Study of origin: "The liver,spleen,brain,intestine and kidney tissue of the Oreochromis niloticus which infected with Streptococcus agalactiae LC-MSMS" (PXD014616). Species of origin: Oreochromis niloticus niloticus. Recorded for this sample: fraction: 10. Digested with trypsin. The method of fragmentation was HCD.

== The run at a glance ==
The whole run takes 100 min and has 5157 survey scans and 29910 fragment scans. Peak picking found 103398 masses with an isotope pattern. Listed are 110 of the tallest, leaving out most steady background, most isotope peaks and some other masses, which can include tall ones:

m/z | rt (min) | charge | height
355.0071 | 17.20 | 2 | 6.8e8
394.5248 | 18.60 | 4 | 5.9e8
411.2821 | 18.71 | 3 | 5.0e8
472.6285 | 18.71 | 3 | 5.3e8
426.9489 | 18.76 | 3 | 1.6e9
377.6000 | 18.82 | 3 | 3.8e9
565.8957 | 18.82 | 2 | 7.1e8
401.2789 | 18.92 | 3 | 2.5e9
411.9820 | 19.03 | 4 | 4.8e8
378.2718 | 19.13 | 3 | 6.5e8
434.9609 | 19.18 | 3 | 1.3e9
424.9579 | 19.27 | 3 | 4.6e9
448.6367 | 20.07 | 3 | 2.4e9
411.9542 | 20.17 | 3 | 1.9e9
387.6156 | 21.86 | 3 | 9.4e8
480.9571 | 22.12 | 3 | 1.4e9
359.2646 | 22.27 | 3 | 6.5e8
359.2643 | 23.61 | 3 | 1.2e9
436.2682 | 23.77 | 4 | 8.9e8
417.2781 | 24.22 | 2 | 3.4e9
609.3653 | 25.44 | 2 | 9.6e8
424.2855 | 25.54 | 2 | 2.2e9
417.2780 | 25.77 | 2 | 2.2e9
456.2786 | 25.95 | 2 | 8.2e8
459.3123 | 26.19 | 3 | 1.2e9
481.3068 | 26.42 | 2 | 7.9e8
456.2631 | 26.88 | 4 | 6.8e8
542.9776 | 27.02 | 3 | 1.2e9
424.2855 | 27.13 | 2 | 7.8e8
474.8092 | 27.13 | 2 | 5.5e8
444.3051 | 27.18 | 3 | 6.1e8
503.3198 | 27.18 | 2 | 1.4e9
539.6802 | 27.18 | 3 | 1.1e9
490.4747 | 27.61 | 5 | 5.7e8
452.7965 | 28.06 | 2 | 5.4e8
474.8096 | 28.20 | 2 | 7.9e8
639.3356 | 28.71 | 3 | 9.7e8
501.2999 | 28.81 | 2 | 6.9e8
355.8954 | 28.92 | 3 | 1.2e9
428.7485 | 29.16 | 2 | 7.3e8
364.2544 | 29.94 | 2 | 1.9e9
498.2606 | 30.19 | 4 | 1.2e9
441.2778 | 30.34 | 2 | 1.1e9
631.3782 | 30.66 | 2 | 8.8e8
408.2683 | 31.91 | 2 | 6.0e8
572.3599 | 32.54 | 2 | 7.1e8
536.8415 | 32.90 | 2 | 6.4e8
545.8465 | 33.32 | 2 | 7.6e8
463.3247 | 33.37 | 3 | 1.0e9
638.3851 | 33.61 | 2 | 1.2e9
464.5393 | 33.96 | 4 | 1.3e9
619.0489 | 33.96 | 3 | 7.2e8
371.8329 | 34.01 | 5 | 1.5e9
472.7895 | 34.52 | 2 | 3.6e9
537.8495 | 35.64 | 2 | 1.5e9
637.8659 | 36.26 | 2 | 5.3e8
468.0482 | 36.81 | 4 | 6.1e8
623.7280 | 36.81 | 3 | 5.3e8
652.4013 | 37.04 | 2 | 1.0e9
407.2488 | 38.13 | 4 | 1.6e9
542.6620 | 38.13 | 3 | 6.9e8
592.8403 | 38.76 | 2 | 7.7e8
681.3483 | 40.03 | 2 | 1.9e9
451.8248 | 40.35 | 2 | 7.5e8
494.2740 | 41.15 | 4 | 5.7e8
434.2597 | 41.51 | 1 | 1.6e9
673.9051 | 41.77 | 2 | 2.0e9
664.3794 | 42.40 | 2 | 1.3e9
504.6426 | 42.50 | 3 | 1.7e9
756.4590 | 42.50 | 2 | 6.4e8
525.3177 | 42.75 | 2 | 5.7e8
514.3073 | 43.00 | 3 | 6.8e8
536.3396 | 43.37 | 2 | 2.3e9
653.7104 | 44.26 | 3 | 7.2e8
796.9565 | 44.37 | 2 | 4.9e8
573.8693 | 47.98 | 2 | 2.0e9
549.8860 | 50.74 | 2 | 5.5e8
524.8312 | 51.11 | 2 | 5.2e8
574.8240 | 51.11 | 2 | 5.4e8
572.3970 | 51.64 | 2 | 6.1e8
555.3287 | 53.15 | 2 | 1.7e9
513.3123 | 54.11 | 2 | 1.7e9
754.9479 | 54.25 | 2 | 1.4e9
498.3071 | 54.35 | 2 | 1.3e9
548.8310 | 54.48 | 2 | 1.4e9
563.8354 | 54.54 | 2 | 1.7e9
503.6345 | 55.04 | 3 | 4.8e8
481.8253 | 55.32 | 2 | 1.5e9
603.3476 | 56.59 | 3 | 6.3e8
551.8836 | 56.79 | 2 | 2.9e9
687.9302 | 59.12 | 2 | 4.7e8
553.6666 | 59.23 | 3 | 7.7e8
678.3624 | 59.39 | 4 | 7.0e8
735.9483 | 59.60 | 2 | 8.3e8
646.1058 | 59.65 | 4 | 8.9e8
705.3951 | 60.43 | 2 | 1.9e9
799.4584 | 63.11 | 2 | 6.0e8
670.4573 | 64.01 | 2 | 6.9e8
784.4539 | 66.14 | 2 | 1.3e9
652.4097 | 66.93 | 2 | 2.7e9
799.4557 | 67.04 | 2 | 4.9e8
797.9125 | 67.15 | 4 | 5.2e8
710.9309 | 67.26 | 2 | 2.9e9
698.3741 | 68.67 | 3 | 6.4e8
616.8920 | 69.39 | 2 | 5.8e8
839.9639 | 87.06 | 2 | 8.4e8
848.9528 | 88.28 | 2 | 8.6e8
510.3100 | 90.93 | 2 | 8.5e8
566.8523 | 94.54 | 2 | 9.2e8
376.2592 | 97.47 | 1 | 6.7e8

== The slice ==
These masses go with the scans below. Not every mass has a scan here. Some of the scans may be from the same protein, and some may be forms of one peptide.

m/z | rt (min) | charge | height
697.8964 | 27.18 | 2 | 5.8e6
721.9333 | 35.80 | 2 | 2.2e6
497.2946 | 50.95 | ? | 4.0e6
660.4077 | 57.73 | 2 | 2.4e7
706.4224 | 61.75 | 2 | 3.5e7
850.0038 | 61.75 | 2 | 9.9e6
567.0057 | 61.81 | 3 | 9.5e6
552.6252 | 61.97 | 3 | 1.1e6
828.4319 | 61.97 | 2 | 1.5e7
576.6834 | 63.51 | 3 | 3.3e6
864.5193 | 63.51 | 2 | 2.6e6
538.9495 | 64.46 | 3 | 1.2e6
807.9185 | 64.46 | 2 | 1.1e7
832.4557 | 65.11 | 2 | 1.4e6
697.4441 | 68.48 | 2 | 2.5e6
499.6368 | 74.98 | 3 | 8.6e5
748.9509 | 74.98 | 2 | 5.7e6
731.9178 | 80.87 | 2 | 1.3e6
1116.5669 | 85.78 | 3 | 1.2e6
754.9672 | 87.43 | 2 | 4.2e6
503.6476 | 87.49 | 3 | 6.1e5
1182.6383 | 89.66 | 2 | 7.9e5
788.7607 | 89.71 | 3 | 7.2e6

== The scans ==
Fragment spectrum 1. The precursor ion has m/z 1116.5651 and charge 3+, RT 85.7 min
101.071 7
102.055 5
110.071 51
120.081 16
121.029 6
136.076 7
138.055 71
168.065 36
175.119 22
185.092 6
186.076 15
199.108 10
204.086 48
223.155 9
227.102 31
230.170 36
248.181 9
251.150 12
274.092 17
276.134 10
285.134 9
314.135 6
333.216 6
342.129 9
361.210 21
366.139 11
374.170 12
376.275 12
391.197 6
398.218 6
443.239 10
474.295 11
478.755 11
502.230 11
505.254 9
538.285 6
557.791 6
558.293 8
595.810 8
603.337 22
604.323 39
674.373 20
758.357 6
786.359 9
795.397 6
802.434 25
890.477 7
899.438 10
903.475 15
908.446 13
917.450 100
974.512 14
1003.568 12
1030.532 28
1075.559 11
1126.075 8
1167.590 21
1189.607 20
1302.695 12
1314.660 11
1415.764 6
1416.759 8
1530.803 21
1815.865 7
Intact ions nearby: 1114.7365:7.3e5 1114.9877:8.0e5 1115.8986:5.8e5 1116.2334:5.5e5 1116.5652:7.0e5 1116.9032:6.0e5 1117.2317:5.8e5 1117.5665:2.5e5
Interpreted peaks:
175.119,y1 +R
505.254,y4 +AMQ
604.323,y5 +V
917.450,y8 +PTD
1030.532,y9 +L
1167.590,y10 +H
1314.660,y11 +F
795.397,y13++ +FQ
1815.865,y15 +PE
908.446,y15++
361.210,b1 +(tmt)-M
474.295,b2 +L
603.337,b3 +E
674.373,b4 +A
802.434,b5 +Q
903.475,b6 +T
974.512,b7 +A
1075.559,b8 +T
1189.607,b10 +GG
1302.695,b11 +I
1415.764,b12 +I
1530.803,b13 +D
899.438,y8-H2O
333.216,a1
199.108,internal-PT
223.155,internal-HL-CO
227.102,internal-PE
251.150,internal-HL
276.134,internal-FQ
285.134,internal-FH
314.135,internal-PTD
342.129,internal-DPE
374.170,internal-PEF
398.218,internal-FHL
502.230,internal-PEFQ
786.359,internal-PEFQFH
101.071,immonium Q
102.055,immonium E
110.071,immonium H
120.081,immonium F
230.170,intact tag
1416.759,b12 iso1
Ranked matches:
- (tmt)-MLEAQTATGGIIDPEFQFHLPTDVAMQR at M+2, very strong

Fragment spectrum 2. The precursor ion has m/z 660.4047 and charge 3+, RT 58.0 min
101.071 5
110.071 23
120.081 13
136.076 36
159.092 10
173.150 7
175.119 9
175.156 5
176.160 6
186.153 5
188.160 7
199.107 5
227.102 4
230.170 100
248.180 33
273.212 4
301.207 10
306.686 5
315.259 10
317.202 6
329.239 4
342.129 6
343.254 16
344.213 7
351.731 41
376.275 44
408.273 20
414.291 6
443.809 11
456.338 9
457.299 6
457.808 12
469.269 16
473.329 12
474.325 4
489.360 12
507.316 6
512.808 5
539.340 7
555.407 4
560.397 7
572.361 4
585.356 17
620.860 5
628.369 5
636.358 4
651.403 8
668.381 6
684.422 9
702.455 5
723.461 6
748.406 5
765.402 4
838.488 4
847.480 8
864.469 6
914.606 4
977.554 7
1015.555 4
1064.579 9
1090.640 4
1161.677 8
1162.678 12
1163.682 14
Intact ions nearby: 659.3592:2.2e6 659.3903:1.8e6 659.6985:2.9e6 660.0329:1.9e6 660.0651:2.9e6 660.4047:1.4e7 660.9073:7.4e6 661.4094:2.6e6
Interpreted peaks:
376.275,y1 +K(tmt)
489.360,y2 +L
560.397,y3 +A
723.461,y4 +Y
838.488,y5 +D
1064.579,y7 +PE
702.455,b2 +(tmt)-K(tmt)D
351.731,b2++
408.273,b3++ +L
914.606,b4 +V
457.808,b4++
628.369,b7++ +PED
342.129,internal-PED
136.076,immonium Y
230.170,intact tag
Ranked matches:
- (tmt)-K(tmt)DLVPEDYALK(tmt) at M+1, strong

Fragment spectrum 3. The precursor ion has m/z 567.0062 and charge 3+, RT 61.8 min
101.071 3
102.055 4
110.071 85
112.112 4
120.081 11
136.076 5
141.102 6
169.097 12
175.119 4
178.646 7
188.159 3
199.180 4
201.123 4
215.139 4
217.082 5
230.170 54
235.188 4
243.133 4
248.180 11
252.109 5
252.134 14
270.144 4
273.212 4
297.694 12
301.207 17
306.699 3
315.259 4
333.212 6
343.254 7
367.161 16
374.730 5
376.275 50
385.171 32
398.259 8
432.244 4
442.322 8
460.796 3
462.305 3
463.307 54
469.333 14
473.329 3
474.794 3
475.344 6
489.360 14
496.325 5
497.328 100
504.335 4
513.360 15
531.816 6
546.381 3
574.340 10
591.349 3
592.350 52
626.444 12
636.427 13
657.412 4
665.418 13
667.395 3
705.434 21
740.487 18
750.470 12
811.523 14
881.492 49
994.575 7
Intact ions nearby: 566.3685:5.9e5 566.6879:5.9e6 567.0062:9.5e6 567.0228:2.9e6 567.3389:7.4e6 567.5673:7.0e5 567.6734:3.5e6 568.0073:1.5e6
Interpreted peaks:
376.275,y1 +K(tmt)
463.307,y2 +S
592.350,y3 +E
705.434,y4 +L
301.207,b1 +(tmt)-A
398.259,b2 +P
497.328,b3 +V
665.418,b5 +PA
881.492,b7 +TD
994.575,b8 +L
574.340,y3-H2O
273.212,a1
469.333,a3
141.102,internal-PA-CO
169.097,internal-PA
215.139,internal-LE-CO
217.082,internal-TD
243.133,internal-LE
252.134,internal-PAT-H2O
270.144,internal-PAT
385.171,internal-PATD
102.055,immonium E
230.170,intact tag
Ranked matches:
- (tmt)-APVPATDLLESK(tmt), very strong
Another precursor seems to contribute: (tmt)-IVALNAHNFLK(tmt), 3+, precursor 566.69. Ions: b2 442.322, y2 489.360, b3 513.360, b4 626.444, y3 636.427, b5 740.487, y4 750.470, b6 811.523

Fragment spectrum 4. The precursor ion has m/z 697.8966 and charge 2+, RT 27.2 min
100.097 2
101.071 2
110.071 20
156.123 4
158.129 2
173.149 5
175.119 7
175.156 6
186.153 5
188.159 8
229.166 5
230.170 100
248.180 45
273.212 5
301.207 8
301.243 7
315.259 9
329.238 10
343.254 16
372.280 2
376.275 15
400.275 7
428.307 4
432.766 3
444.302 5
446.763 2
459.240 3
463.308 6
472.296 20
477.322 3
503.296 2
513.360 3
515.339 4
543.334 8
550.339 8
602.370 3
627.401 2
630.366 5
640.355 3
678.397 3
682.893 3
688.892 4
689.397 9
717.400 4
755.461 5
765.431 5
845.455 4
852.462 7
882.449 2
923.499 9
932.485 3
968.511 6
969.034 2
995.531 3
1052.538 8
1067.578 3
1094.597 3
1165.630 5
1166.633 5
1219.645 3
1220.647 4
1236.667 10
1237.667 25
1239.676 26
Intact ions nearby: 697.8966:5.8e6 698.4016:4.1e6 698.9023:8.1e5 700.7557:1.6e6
Interpreted peaks:
376.275,y1 +K(tmt)
463.308,y2 +S
550.339,y3 +S
678.397,y4 +Q
765.431,y5 +S
852.462,y6 +S
923.499,y7 +A
1052.538,y8 +E
343.254,b1 +(tmt)-L
472.296,b2 +E
543.334,b3 +A
630.366,b4 +S
717.400,b5 +S
845.455,b6 +Q
932.485,b7 +S
315.259,a1
444.302,a2
515.339,a3
602.370,a4
688.892,prec-H2O++
101.071,immonium Q
230.170,intact tag
Ranked matches:
- (tmt)-LEASSQSSK(tmt), very strong

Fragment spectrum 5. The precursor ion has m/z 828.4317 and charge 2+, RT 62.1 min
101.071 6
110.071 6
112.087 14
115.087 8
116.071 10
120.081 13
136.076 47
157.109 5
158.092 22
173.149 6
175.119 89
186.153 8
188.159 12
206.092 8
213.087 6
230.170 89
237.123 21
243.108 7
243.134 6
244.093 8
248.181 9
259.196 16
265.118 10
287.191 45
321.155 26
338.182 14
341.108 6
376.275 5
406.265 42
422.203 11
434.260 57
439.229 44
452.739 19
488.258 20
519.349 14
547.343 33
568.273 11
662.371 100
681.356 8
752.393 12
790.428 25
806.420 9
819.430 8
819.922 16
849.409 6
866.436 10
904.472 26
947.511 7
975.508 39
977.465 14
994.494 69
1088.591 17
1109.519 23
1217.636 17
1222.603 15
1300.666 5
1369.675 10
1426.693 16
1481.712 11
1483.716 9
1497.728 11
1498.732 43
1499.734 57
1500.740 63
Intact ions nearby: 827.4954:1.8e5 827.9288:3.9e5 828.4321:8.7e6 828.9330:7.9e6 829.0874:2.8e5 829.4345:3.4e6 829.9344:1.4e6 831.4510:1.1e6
Interpreted peaks:
175.119,y1 +R
338.182,y2 +Y
439.229,y3 +T
568.273,y4 +E
681.356,y5 +L
752.393,y6 +A
866.436,y7 +N
994.494,y8 +Q
1109.519,y9 +D
1222.603,y10 +I
1369.675,y11 +F
287.191,b1 +(tmt)-G
434.260,b2 +F
547.343,b3 +I
662.371,b4 +D
790.428,b5 +Q
904.472,b6 +N
975.508,b7 +A
1088.591,b8 +L
1217.636,b9 +E
157.109,y1-H2O
158.092,y1-NH3
321.155,y2-NH3
422.203,y3-NH3
849.409,y7-NH3
977.465,y8-NH3
1300.666,b10-H2O
259.196,a1
406.265,a2
519.349,a3
947.511,a7
819.430,prec-H2O++
819.922,prec-NH3++
237.123,internal-TY-CO
243.108,internal-QN
243.134,internal-LE
244.093,internal-DQ
265.118,internal-TY
101.071,immonium Q
112.087,immonium R-NH3
120.081,immonium F
136.076,immonium Y
230.170,intact tag
Ranked matches:
- (tmt)-GFIDQNALETYR, very strong

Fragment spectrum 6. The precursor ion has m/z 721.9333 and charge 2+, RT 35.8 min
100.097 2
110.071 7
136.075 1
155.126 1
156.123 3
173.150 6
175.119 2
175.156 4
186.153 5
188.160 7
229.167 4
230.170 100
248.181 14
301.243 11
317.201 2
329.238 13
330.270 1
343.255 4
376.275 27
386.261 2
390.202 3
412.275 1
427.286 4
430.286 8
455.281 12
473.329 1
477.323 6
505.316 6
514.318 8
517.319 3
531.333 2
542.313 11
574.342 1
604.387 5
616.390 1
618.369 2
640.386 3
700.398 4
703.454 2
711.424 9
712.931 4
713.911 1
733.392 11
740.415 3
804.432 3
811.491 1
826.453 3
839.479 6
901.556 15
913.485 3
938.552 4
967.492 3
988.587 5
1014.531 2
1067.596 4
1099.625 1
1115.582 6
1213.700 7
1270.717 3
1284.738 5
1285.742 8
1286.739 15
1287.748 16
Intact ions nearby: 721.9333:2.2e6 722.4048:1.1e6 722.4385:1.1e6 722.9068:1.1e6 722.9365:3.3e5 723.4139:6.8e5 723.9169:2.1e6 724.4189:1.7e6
Interpreted peaks:
376.275,y1 +K(tmt)
505.316,y2 +E
604.387,y3 +V
703.454,y4 +V
901.556,y6 +PT
988.587,y7 +S
455.281,b2 +(tmt)-PQ
542.313,b3 +S
740.415,b5 +PT
839.479,b6 +V
938.552,b7 +V
1067.596,b8 +E
1099.625,y8-NH3
427.286,a2
514.318,a3
811.491,a6
712.931,prec-H2O++
230.170,intact tag
Ranked matches:
- (tmt)-PQSPTVVEK(tmt), very strong

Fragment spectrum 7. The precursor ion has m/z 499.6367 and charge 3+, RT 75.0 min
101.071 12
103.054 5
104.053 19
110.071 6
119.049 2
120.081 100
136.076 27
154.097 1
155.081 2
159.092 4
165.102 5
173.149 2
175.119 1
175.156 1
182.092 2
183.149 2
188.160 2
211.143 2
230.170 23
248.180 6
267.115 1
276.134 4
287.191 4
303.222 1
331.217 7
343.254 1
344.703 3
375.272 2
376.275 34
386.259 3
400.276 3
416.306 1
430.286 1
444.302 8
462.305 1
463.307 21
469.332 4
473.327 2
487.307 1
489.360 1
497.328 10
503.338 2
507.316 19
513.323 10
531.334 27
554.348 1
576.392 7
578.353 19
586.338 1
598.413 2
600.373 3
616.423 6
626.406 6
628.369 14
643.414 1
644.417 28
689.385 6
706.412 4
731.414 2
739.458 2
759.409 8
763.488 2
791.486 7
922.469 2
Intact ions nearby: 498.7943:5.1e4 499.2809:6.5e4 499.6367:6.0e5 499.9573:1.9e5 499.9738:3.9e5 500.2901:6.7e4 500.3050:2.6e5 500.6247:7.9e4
Interpreted peaks:
376.275,y1 +K(tmt)
507.316,y2 +M
578.353,y3 +A
706.412,y4 +Q
331.217,b1 +(tmt)-T
444.302,b2 +I
531.334,b3 +S
644.417,b4 +L
791.486,b5 +F
689.385,y4-NH3
513.323,b3-H2O
626.406,b4-H2O
303.222,a1
416.306,a2
503.338,a3
616.423,a4
763.488,a5
276.134,internal-FQ
101.071,immonium Q
104.053,immonium M
120.081,immonium F
230.170,intact tag
Ranked matches:
- (tmt)-TISLFQAMK(tmt), very strong

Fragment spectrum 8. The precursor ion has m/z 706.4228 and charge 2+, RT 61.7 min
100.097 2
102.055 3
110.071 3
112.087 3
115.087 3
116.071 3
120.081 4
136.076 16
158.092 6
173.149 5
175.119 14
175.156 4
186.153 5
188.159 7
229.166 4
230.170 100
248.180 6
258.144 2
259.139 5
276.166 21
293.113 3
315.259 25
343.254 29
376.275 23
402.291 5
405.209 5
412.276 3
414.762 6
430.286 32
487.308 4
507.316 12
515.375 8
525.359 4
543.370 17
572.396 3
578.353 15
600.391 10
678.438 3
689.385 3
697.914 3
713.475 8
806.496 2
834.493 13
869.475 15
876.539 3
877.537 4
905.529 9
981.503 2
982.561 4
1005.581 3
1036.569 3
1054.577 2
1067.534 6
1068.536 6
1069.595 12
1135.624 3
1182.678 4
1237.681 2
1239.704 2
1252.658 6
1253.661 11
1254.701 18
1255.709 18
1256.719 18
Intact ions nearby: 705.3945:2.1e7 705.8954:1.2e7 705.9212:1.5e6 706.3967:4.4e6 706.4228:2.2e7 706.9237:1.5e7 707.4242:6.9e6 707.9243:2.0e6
Interpreted peaks:
376.275,y1 +K(tmt)
507.316,y2 +M
578.353,y3 +A
869.475,y5 +YQ
982.561,y6 +I
1069.595,y7 +S
343.254,b1 +(tmt)-L
430.286,b2 +S
543.370,b3 +I
834.493,b5 +YQ
905.529,b6 +A
1036.569,b7 +M
689.385,y4-NH3
412.276,b2-H2O
525.359,b3-H2O
315.259,a1
402.291,a2
515.375,a3
806.496,a5
877.537,a6
697.914,prec-NH3++
136.076,immonium Y
230.170,intact tag
Ranked matches:
- (tmt)-LSIYQAMK(tmt), weak
- (tmt)-ISIYQAMK(tmt), weak
Another precursor seems to contribute: (tmt)-ISGLIYEETR, 2+, precursor 705.40. Ions: y1 175.119, y2 276.166, y3 405.209, b3 487.308, b4 600.391, b5 713.475, b6 876.539, b7 1005.581, y9 1067.534

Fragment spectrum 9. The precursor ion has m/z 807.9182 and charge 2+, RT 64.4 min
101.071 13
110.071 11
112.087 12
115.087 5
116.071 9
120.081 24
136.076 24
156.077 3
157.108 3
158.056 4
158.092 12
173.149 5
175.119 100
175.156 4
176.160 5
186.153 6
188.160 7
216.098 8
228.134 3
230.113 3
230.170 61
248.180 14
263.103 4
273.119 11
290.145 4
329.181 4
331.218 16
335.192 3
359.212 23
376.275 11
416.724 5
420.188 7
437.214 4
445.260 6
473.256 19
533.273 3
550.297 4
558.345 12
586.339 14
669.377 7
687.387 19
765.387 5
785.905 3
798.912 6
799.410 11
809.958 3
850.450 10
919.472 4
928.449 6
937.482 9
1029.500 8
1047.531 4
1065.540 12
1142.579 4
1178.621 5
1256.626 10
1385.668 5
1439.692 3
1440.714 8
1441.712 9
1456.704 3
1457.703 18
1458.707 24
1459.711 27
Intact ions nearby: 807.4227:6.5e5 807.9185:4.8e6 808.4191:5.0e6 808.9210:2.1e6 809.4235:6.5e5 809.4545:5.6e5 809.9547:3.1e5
Interpreted peaks:
175.119,y1 +R
290.145,y2 +D
437.214,y3 +F
550.297,y4 +L
765.387,y6 +SQ
928.449,y7 +Y
1029.500,y8 +T
1142.579,y9 +L
1256.626,y10 +N
359.212,b1 +(tmt)-E
473.256,b2 +N
586.339,b3 +L
687.387,b4 +T
850.450,b5 +Y
937.482,b6 +S
1065.540,b7 +Q
1178.621,b8 +L
1440.714,b10 +FD
157.108,y1-H2O
158.092,y1-NH3
273.119,y2-NH3
420.188,y3-NH3
533.273,y4-NH3
669.377,b4-H2O
919.472,b6-H2O
1047.531,b7-H2O
331.218,a1
445.260,a2
558.345,a3
798.912,prec-H2O++
799.410,prec-NH3++
216.098,internal-SQ
228.134,internal-NL
263.103,internal-FD
329.181,internal-NLT
101.071,immonium Q
112.087,immonium R-NH3
120.081,immonium F
136.076,immonium Y
230.170,intact tag
1441.712,b10 iso1
Ranked matches:
- (tmt)-ENLTYSQLFDR, very strong

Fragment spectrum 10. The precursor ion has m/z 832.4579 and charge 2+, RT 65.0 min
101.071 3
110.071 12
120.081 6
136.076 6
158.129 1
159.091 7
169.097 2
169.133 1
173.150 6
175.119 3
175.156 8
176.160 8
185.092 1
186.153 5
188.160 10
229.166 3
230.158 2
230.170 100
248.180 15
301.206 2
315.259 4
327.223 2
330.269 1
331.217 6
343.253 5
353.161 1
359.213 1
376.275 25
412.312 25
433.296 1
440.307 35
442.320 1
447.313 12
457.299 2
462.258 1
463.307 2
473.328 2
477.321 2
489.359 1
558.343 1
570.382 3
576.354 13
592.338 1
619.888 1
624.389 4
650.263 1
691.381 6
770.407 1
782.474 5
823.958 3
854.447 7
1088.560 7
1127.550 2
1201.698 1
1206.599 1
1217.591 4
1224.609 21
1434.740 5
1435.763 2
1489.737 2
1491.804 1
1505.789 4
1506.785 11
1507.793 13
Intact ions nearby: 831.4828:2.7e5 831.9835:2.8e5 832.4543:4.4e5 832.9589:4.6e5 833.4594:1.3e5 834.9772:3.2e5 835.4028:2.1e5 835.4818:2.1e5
Interpreted peaks:
376.275,y1 +K(tmt)
447.313,y2 +A
576.354,y3 +E
691.381,y4 +D
854.447,y5 +Y
1127.550,y7 +SW
1224.609,y8 +P
327.223,b1 +(tmt)-P
440.307,b2 +L
624.389,b4 +PS
1088.560,b7 +WYD
1217.591,b8 +E
558.343,y3-H2O
1206.599,y8-H2O
412.312,a2
185.092,internal-PS
136.076,immonium Y
159.091,immonium W
230.170,intact tag
Ranked matches:
- (tmt)-PLPSWYDEAK(tmt), very strong

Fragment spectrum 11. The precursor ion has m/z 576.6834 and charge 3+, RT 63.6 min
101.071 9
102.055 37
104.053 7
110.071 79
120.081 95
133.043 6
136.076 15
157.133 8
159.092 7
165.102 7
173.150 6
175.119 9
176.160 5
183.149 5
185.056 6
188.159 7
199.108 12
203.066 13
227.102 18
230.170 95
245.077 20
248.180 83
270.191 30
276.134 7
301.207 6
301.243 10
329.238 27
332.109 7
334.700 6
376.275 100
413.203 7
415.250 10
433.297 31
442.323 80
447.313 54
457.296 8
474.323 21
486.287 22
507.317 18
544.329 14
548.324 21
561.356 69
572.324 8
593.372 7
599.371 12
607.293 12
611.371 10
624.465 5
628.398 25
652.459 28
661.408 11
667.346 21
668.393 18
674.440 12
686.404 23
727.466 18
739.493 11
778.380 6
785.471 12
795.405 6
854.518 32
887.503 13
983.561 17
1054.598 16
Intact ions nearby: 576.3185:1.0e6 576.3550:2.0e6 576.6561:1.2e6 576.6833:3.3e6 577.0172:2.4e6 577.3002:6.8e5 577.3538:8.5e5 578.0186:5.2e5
Interpreted peaks:
376.275,y1 +K(tmt)
447.313,y2 +A
561.356,y3 +N
674.440,y4 +I
329.238,b1 +(tmt)-V
442.323,b2 +L
652.459,b4 +PL
739.493,b5 +S
854.518,b6 +D
983.561,b7 +E
1054.598,b8 +A
544.329,y3-NH3
301.243,a1
624.465,a4
332.109,internal-SDE
413.203,internal-PLSD
102.055,immonium E
230.170,intact tag
Ranked matches:
- (tmt)-VLPLSDEAINAK(tmt), very strong

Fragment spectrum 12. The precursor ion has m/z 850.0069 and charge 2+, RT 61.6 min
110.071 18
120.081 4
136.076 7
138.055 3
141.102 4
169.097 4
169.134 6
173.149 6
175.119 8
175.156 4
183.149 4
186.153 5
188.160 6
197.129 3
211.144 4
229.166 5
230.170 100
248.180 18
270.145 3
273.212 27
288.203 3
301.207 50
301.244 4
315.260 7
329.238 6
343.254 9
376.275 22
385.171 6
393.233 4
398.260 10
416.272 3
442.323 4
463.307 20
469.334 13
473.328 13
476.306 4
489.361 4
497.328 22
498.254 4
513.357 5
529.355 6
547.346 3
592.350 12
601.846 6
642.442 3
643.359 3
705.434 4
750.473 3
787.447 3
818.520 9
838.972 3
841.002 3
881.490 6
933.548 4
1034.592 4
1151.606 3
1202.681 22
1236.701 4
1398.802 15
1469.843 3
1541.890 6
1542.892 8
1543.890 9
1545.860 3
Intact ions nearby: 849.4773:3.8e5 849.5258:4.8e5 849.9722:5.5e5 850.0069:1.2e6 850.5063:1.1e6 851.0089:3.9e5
Same neutral mass as scan 3, at another charge and at about the same time. Recurring here: scan 3's b1, b2, b3, b7, y1, y2, y3 and y4.
Interpreted peaks:
376.275,y1 +K(tmt)
463.307,y2 +S
592.350,y3 +E
705.434,y4 +L
818.520,y5 +L
933.548,y6 +D
1034.592,y7 +T
1202.681,y9 +PA
601.846,y9++
1398.802,y11 +PV
301.207,b1 +(tmt)-A
398.260,b2 +P
497.328,b3 +V
881.490,b7
1236.701,b10 +LLE
273.212,a1
469.334,a3
841.002,prec-H2O++
141.102,internal-PA-CO
169.097,internal-PA
169.134,internal-PV-CO
197.129,internal-PV
270.145,internal-PAT
385.171,internal-PATD
498.254,internal-PATDL
230.170,intact tag
Ranked matches:
- (tmt)-APVPATDLLESK(tmt), very strong

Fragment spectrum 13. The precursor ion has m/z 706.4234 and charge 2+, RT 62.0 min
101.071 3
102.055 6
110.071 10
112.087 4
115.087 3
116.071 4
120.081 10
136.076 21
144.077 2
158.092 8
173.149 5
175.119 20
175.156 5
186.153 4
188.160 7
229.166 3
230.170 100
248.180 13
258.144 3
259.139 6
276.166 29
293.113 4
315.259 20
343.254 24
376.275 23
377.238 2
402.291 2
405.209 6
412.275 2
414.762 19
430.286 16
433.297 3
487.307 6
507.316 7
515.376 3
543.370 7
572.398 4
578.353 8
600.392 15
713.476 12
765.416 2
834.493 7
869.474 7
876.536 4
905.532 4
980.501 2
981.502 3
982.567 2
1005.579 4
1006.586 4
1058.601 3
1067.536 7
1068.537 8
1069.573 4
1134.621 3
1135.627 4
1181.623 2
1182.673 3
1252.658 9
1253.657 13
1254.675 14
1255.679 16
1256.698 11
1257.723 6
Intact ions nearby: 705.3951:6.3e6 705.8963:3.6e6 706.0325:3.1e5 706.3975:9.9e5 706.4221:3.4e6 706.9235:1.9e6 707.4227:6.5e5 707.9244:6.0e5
Interpreted peaks:
376.275,y1 +K(tmt)
507.316,y2 +M
578.353,y3 +A
869.474,y5 +YQ
982.567,y6 +I
343.254,b1 +(tmt)-L
430.286,b2 +S
543.370,b3 +I
834.493,b5 +YQ
905.532,b6 +A
412.275,b2-H2O
315.259,a1
402.291,a2
515.376,a3
101.071,immonium Q
136.076,immonium Y
230.170,intact tag
Ranked matches:
- (tmt)-LSIYQAMK(tmt), weak
- (tmt)-ISIYQAMK(tmt), weak
Another precursor seems to contribute: (tmt)-ISGLIYEETR, 2+, precursor 705.39. Ions: y1 175.119, y2 276.166, y3 405.209, b3 487.307, b4 600.392, b5 713.476, b6 876.536, y8 980.501, b7 1005.579, y9 1067.536, b8 1134.621

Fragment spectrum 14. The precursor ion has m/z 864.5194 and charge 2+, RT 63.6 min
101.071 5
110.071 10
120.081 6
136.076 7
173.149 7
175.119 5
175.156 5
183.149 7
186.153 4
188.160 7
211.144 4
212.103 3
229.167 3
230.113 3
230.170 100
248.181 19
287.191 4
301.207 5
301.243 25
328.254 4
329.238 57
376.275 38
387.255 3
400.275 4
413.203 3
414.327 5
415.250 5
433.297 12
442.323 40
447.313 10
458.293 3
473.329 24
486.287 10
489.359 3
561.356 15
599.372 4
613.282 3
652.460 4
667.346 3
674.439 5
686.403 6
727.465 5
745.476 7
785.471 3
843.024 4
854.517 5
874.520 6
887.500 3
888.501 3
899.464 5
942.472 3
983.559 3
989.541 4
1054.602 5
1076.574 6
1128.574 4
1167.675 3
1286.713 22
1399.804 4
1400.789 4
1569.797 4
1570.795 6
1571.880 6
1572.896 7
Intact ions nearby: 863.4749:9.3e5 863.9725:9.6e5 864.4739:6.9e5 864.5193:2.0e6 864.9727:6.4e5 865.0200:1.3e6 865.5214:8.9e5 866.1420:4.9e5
Same neutral mass as scan 11, at another charge and at about the same time. Recurring here: that scan's b4, b6, b7, b8, y1, y2, y3 and y4.
Interpreted peaks:
376.275,y1 +K(tmt)
447.313,y2 +A
561.356,y3 +N
674.439,y4 +I
745.476,y5 +A
874.520,y6 +E
989.541,y7 +D
1076.574,y8 +S
1286.713,y10 +PL
1399.804,y11 +L
329.238,b1 +(tmt)-V
442.323,b2 +L
652.460,b4 +PL
854.517,b6 +SD
983.559,b7 +E
1054.602,b8 +A
1167.675,b9 +I
301.243,a1
414.327,a2
183.149,internal-LP-CO
211.144,internal-LP
413.203,internal-PLSD
613.282,internal-PLSDEA
230.170,intact tag
Ranked matches:
- (tmt)-VLPLSDEAINAK(tmt), very strong

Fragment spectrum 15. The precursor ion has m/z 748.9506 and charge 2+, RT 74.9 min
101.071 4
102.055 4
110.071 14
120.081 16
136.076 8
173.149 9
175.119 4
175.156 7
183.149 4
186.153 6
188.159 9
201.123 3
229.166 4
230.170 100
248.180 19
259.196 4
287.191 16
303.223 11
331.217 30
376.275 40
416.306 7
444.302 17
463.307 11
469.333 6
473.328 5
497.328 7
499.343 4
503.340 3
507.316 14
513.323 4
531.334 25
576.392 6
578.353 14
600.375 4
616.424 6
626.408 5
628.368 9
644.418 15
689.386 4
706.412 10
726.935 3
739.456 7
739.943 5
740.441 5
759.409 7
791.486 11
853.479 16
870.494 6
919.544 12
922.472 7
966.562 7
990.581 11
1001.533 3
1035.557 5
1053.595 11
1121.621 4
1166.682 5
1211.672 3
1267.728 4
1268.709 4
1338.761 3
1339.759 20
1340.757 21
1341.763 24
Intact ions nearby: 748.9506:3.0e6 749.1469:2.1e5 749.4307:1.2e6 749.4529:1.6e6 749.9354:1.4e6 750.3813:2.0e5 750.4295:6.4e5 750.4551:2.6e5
The same neutral mass as scan 7, in a different charge state and at about the same time. The peaks in common include scan 7's b2, b3, b4, b5, y1, y2, y3 and y4.
Interpreted peaks:
376.275,y1 +K(tmt)
507.316,y2 +M
578.353,y3 +A
706.412,y4 +Q
853.479,y5 +F
966.562,y6 +L
1053.595,y7 +S
1166.682,y8 +I
331.217,b1 +(tmt)-T
444.302,b2 +I
531.334,b3 +S
644.418,b4 +L
791.486,b5 +F
919.544,b6 +Q
990.581,b7 +A
1121.621,b8 +M
689.386,y4-NH3
513.323,b3-H2O
626.408,b4-H2O
303.223,a1
416.306,a2
503.340,a3
616.424,a4
739.943,prec-H2O++
740.441,prec-NH3++
201.123,internal-IS
101.071,immonium Q
120.081,immonium F
230.170,intact tag
Ranked matches:
- (tmt)-TISLFQAMK(tmt), very strong
Another precursor seems to contribute: (tmt)-GPLMMYISK(tmt), 2+, precursor 749.43. Ions: y2 463.307, b3 497.328, y3 576.392, b4 628.368, y4 739.456, b5 759.409, y5 870.494, b6 922.472, y6 1001.533, b7 1035.557, y8 1211.672

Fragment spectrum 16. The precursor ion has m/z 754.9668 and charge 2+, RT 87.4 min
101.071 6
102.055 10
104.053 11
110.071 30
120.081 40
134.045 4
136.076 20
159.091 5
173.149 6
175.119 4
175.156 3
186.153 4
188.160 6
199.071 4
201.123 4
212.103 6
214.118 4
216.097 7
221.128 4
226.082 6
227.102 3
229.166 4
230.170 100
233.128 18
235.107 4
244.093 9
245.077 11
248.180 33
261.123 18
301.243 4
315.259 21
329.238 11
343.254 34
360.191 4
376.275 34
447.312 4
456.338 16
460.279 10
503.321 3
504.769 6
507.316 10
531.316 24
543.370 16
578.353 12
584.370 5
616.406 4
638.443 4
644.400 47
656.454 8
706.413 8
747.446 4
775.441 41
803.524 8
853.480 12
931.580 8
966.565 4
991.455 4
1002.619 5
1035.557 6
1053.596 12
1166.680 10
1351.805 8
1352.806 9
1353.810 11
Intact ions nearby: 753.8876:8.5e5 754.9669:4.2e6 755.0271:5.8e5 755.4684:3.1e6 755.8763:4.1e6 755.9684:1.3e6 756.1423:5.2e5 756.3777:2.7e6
Interpreted peaks:
376.275,y1 +K(tmt)
507.316,y2 +M
578.353,y3 +A
706.413,y4 +Q
853.480,y5 +F
966.565,y6 +L
1053.596,y7 +S
1166.680,y8 +I
343.254,b1 +(tmt)-I
456.338,b2 +I
543.370,b3 +S
656.454,b4 +L
803.524,b5 +F
931.580,b6 +Q
1002.619,b7 +A
638.443,b4-H2O
315.259,a1
101.071,immonium Q
104.053,immonium M
120.081,immonium F
230.170,intact tag
Ranked matches:
- (tmt)-IISLFQAMK(tmt), very strong

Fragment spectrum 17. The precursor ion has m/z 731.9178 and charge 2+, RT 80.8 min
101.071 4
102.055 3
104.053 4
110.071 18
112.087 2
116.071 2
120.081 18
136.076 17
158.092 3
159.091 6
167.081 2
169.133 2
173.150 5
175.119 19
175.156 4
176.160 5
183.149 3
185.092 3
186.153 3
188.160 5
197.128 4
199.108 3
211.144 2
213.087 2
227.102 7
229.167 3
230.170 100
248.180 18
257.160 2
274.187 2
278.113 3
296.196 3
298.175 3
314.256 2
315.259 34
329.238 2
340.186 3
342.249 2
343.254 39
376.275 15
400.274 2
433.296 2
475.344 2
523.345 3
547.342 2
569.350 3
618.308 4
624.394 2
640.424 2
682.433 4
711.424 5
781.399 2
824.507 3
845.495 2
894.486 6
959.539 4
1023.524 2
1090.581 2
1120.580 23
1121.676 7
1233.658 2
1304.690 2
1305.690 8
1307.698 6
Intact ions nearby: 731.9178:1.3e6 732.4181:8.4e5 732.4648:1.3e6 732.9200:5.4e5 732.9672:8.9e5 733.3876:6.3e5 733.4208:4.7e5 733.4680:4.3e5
Interpreted peaks:
175.119,y1 +R
274.187,y2 +V
781.399,y6
894.486,y7 +L
1023.524,y8 +E
1120.580,y9 +P
343.254,b1 +(tmt)-L
569.350,b3 +PE
682.433,b4 +L
845.495,b5 +Y
959.539,b6 +N
1090.581,b7 +M
158.092,y1-NH3
257.160,y2-NH3
315.259,a1
340.186,internal-PEL
102.055,immonium E
104.053,immonium M
112.087,immonium R-NH3
136.076,immonium Y
230.170,intact tag
Ranked matches:
- (tmt)-LPELYNMVVR, very strong

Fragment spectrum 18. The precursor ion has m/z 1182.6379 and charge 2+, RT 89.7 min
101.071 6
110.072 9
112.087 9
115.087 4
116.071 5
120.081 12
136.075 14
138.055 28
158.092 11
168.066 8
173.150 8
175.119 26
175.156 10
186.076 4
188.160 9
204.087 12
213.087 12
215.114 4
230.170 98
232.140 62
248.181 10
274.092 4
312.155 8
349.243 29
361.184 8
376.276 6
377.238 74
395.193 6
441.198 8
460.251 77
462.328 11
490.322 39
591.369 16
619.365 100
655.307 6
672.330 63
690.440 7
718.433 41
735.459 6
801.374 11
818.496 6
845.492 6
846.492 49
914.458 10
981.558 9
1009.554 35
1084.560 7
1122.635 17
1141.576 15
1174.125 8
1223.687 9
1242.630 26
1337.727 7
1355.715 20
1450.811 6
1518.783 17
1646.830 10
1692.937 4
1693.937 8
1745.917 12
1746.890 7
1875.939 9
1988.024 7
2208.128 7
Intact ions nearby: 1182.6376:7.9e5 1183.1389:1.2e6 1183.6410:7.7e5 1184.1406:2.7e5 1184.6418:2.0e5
Interpreted peaks:
175.119,y1 +R
232.140,y2 +G
361.184,y3 +E
460.251,y4 +V
672.330,y6 +PD
801.374,y7 +E
914.458,y8 +I
1084.560,y10 +GL
1141.576,y11 +G
1242.630,y12 +T
1355.715,y13 +L
1518.783,y14 +Y
1646.830,y15 +Q
1745.917,y16 +V
1988.024,y18 +LE
377.238,b1 +(tmt)-F
490.322,b2 +L
619.365,b3 +E
718.433,b4 +V
846.492,b5 +Q
1009.554,b6 +Y
1122.635,b7 +L
1223.687,b8 +T
1337.727,b10 +GG
1450.811,b11 +L
1692.937,b13 +IE
158.092,y1-NH3
215.114,y2-NH3
655.307,y6-NH3
349.243,a1
462.328,a2
591.369,a3
690.440,a4
818.496,a5
981.558,a6
1174.125,prec-NH3++
213.087,internal-PD
312.155,internal-PDV
441.198,internal-EPDV
101.071,immonium Q
112.087,immonium R-NH3
120.081,immonium F
136.075,immonium Y
230.170,intact tag
Ranked matches:
- (tmt)-FLEVQYLTGGLIEPDVEGR, very strong

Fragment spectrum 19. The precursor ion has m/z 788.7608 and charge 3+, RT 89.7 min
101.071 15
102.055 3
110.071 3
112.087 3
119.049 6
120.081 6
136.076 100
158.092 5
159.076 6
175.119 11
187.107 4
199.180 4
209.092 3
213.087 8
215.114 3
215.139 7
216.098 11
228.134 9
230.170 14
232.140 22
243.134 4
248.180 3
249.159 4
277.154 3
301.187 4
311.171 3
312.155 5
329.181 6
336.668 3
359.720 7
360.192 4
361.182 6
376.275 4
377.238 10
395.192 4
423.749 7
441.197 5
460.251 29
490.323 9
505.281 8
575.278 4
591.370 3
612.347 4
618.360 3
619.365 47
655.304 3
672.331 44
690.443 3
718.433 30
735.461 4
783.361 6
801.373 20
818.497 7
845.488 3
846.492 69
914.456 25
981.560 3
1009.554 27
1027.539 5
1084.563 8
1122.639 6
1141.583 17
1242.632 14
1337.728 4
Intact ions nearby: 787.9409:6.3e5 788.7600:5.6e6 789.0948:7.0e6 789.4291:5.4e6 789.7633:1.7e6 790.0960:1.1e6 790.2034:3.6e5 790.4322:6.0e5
Same neutral mass as scan 18, at another charge and at about the same time. The peaks in common include scan 18's y3, y4, y6, y7, y8, y10, y11 and y12.
Interpreted peaks:
175.119,y1 +R
232.140,y2 +G
361.182,y3 +E
460.251,y4 +V
575.278,y5 +D
672.331,y6 +P
336.668,y6++
801.373,y7 +E
914.456,y8 +I
1027.539,y9 +L
1084.563,y10 +G
1141.583,y11 +G
1242.632,y12 +T
377.238,b1 +(tmt)-F
490.323,b2 +L
619.365,b3 +E
718.433,b4 +V
846.492,b5 +Q
1009.554,b6 +Y
1122.639,b7 +L
1337.728,b10 +TGG
158.092,y1-NH3
215.114,y2-NH3
655.304,y6-NH3
783.361,y7-H2O
591.370,a3
690.443,a4
818.497,a5
981.560,a6
159.076,internal-TG
213.087,internal-PD
215.139,internal-LT
216.098,internal-TGG
228.134,internal-VQ
243.134,internal-LE
249.159,internal-YL-CO
277.154,internal-YL
312.155,internal-PDV
329.181,internal-LTGG
441.197,internal-EPDV
101.071,immonium Q
102.055,immonium E
112.087,immonium R-NH3
120.081,immonium F
136.076,immonium Y
230.170,intact tag
Ranked matches:
- (tmt)-FLEVQYLTGGLIEPDVEGR, very strong

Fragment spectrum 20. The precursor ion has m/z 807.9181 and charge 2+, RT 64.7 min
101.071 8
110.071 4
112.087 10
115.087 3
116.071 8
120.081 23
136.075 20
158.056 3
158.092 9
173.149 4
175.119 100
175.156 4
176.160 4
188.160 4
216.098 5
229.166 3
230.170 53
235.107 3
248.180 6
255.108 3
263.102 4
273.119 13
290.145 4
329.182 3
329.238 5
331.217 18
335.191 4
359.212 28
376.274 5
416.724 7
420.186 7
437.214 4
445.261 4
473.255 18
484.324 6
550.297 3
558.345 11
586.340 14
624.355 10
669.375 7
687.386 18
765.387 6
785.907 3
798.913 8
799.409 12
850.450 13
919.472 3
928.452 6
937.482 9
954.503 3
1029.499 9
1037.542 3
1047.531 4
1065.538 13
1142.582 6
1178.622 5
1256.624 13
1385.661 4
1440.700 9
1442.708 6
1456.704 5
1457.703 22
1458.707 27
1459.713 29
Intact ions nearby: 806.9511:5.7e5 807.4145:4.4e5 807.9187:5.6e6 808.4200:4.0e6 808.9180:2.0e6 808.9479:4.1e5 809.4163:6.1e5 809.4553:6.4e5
Same precursor as scan 9 and at about the same time. Shared peaks include that scan's y2, y3, y4, y6, y7, y8, y9 and y10.
Interpreted peaks:
175.119,y1 +R
290.145,y2 +D
437.214,y3 +F
550.297,y4 +L
765.387,y6 +SQ
928.452,y7 +Y
1029.499,y8 +T
1142.582,y9 +L
1256.624,y10 +N
359.212,b1 +(tmt)-E
473.255,b2 +N
586.340,b3 +L
687.386,b4 +T
850.450,b5 +Y
937.482,b6 +S
1065.538,b7 +Q
1178.622,b8 +L
158.092,y1-NH3
273.119,y2-NH3
420.186,y3-NH3
669.375,b4-H2O
919.472,b6-H2O
1047.531,b7-H2O
331.217,a1
445.261,a2
558.345,a3
1037.542,a7
798.913,prec-H2O++
799.409,prec-NH3++
216.098,internal-SQ
235.107,internal-FD-CO
263.102,internal-FD
329.182,internal-NLT
101.071,immonium Q
112.087,immonium R-NH3
120.081,immonium F
136.075,immonium Y
230.170,intact tag
Ranked matches:
- (tmt)-ENLTYSQLFDR, very strong

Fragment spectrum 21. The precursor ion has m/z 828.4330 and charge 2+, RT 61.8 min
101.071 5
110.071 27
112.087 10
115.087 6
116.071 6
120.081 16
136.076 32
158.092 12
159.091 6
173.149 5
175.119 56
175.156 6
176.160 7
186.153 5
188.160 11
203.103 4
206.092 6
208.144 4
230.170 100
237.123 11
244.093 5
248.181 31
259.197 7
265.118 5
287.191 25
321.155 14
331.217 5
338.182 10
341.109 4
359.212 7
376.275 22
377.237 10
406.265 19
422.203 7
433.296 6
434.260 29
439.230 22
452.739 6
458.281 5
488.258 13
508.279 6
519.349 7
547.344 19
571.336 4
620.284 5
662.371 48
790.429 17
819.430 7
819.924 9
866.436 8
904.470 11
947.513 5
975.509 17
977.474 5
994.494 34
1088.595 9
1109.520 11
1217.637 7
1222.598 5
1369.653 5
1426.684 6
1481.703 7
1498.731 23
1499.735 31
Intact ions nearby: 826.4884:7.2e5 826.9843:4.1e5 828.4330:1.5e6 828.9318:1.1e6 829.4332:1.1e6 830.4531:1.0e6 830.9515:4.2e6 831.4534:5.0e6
The same precursor as scan 5 and at about the same time. Recurring here: that scan's b9, y1, y2, y3, y7, y8, y9 and y10.
Interpreted peaks:
175.119,y1 +R
338.182,y2 +Y
439.230,y3 +T
866.436,y7
994.494,y8 +Q
1109.520,y9 +D
1222.598,y10 +I
287.191,b1 +(tmt)-G
434.260,b2 +F
547.344,b3 +I
662.371,b4 +D
790.429,b5 +Q
904.470,b6 +N
975.509,b7 +A
1088.595,b8 +L
1217.637,b9 +E
158.092,y1-NH3
321.155,y2-NH3
422.203,y3-NH3
977.474,y8-NH3
259.197,a1
406.265,a2
519.349,a3
947.513,a7
819.430,prec-H2O++
819.924,prec-NH3++
237.123,internal-TY-CO
244.093,internal-DQ
265.118,internal-TY
101.071,immonium Q
112.087,immonium R-NH3
120.081,immonium F
136.076,immonium Y
230.170,intact tag
Ranked matches:
- (tmt)-GFIDQNALETYR, very strong

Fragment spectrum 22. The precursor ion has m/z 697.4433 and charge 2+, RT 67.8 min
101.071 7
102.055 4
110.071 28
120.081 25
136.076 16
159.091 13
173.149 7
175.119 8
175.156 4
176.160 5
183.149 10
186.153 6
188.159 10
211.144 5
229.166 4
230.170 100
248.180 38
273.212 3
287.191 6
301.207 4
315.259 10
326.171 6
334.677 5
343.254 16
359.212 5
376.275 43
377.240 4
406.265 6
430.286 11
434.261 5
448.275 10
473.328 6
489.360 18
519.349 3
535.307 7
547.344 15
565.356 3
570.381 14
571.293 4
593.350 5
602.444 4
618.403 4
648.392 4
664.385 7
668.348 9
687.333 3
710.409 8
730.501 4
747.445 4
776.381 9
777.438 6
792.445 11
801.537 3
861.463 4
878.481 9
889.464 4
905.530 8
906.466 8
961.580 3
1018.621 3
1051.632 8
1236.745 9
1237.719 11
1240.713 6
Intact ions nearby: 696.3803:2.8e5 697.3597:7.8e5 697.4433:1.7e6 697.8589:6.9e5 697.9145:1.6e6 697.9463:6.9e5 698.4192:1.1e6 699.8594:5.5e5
Interpreted peaks:
376.275,y1 +K(tmt)
489.360,y2 +L
602.444,y3 +L
730.501,y4 +Q
801.537,y5 +A
1051.632,y7 +SY
343.254,b1 +(tmt)-L
430.286,b2 +S
593.350,b3 +Y
664.385,b4 +A
792.445,b5 +Q
905.530,b6 +L
1018.621,b7 +L
315.259,a1
565.356,a3
101.071,immonium Q
136.076,immonium Y
230.170,intact tag
Ranked matches:
- (tmt)-LSYAQLLK(tmt), very strong

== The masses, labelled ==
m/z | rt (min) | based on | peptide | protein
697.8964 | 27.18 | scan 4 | (tmt)-LEASSQSSK(tmt) | plecb
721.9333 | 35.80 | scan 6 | (tmt)-PQSPTVVEK(tmt) | plecb
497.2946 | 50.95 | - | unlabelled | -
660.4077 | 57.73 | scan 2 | (tmt)-K(tmt)DLVPEDYALK(tmt) at M+1 | plecb
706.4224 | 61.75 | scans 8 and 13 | (tmt)-LSIYQAMK(tmt) (I or L uncertain) | plecb
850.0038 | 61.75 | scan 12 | (tmt)-APVPATDLLESK(tmt) | plecb
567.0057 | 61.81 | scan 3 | (tmt)-APVPATDLLESK(tmt) | plecb
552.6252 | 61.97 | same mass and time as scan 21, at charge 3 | (tmt)-GFIDQNALETYR | plecb
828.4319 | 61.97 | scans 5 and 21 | (tmt)-GFIDQNALETYR | plecb
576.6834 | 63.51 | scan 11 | (tmt)-VLPLSDEAINAK(tmt) | plecb
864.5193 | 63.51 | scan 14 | (tmt)-VLPLSDEAINAK(tmt) | plecb
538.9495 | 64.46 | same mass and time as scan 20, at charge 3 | (tmt)-ENLTYSQLFDR | plecb
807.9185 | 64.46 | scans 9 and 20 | (tmt)-ENLTYSQLFDR | plecb
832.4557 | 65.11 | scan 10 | (tmt)-PLPSWYDEAK(tmt) | FUCA1
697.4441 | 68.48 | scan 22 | (tmt)-LSYAQLLK(tmt) | plecb
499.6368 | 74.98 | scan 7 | (tmt)-TISLFQAMK(tmt) | plecb
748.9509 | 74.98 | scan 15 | (tmt)-TISLFQAMK(tmt) | plecb
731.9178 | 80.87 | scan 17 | (tmt)-LPELYNMVVR | FUCA1
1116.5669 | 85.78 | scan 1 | (tmt)-MLEAQTATGGIIDPEFQFHLPTDVAMQR at M+2 | plecb
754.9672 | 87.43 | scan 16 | (tmt)-IISLFQAMK(tmt) | plecb
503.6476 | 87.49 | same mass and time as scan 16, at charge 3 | (tmt)-IISLFQAMK(tmt) | plecb
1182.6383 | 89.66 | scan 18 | (tmt)-FLEVQYLTGGLIEPDVEGR | plecb
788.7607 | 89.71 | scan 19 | (tmt)-FLEVQYLTGGLIEPDVEGR | plecb

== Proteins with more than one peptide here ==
- Scans 1, 2, 3, 4, 5, 6, 7, 8, 9, 11, 12, 13, 14, 15, 16, 18, 19, 20, 21 and 22: 13 peptides of Plectin b (plecb, A0A669E617). These scans cover residues 4002-4013, 4211-4221, 4232-4243, 4392-4399, 4569-4577, 4800-4847, 4874-4881, 5038-5046, 5228-5239, 5408-5426 and 5485-5493 of its 5552 residues.
- Scans 10 and 17: 2 peptides of Tissue alpha-L-fucosidase (FUCA1, A0A669DSZ5). These scans cover residues 95-104 and 261-270 of its 516 residues.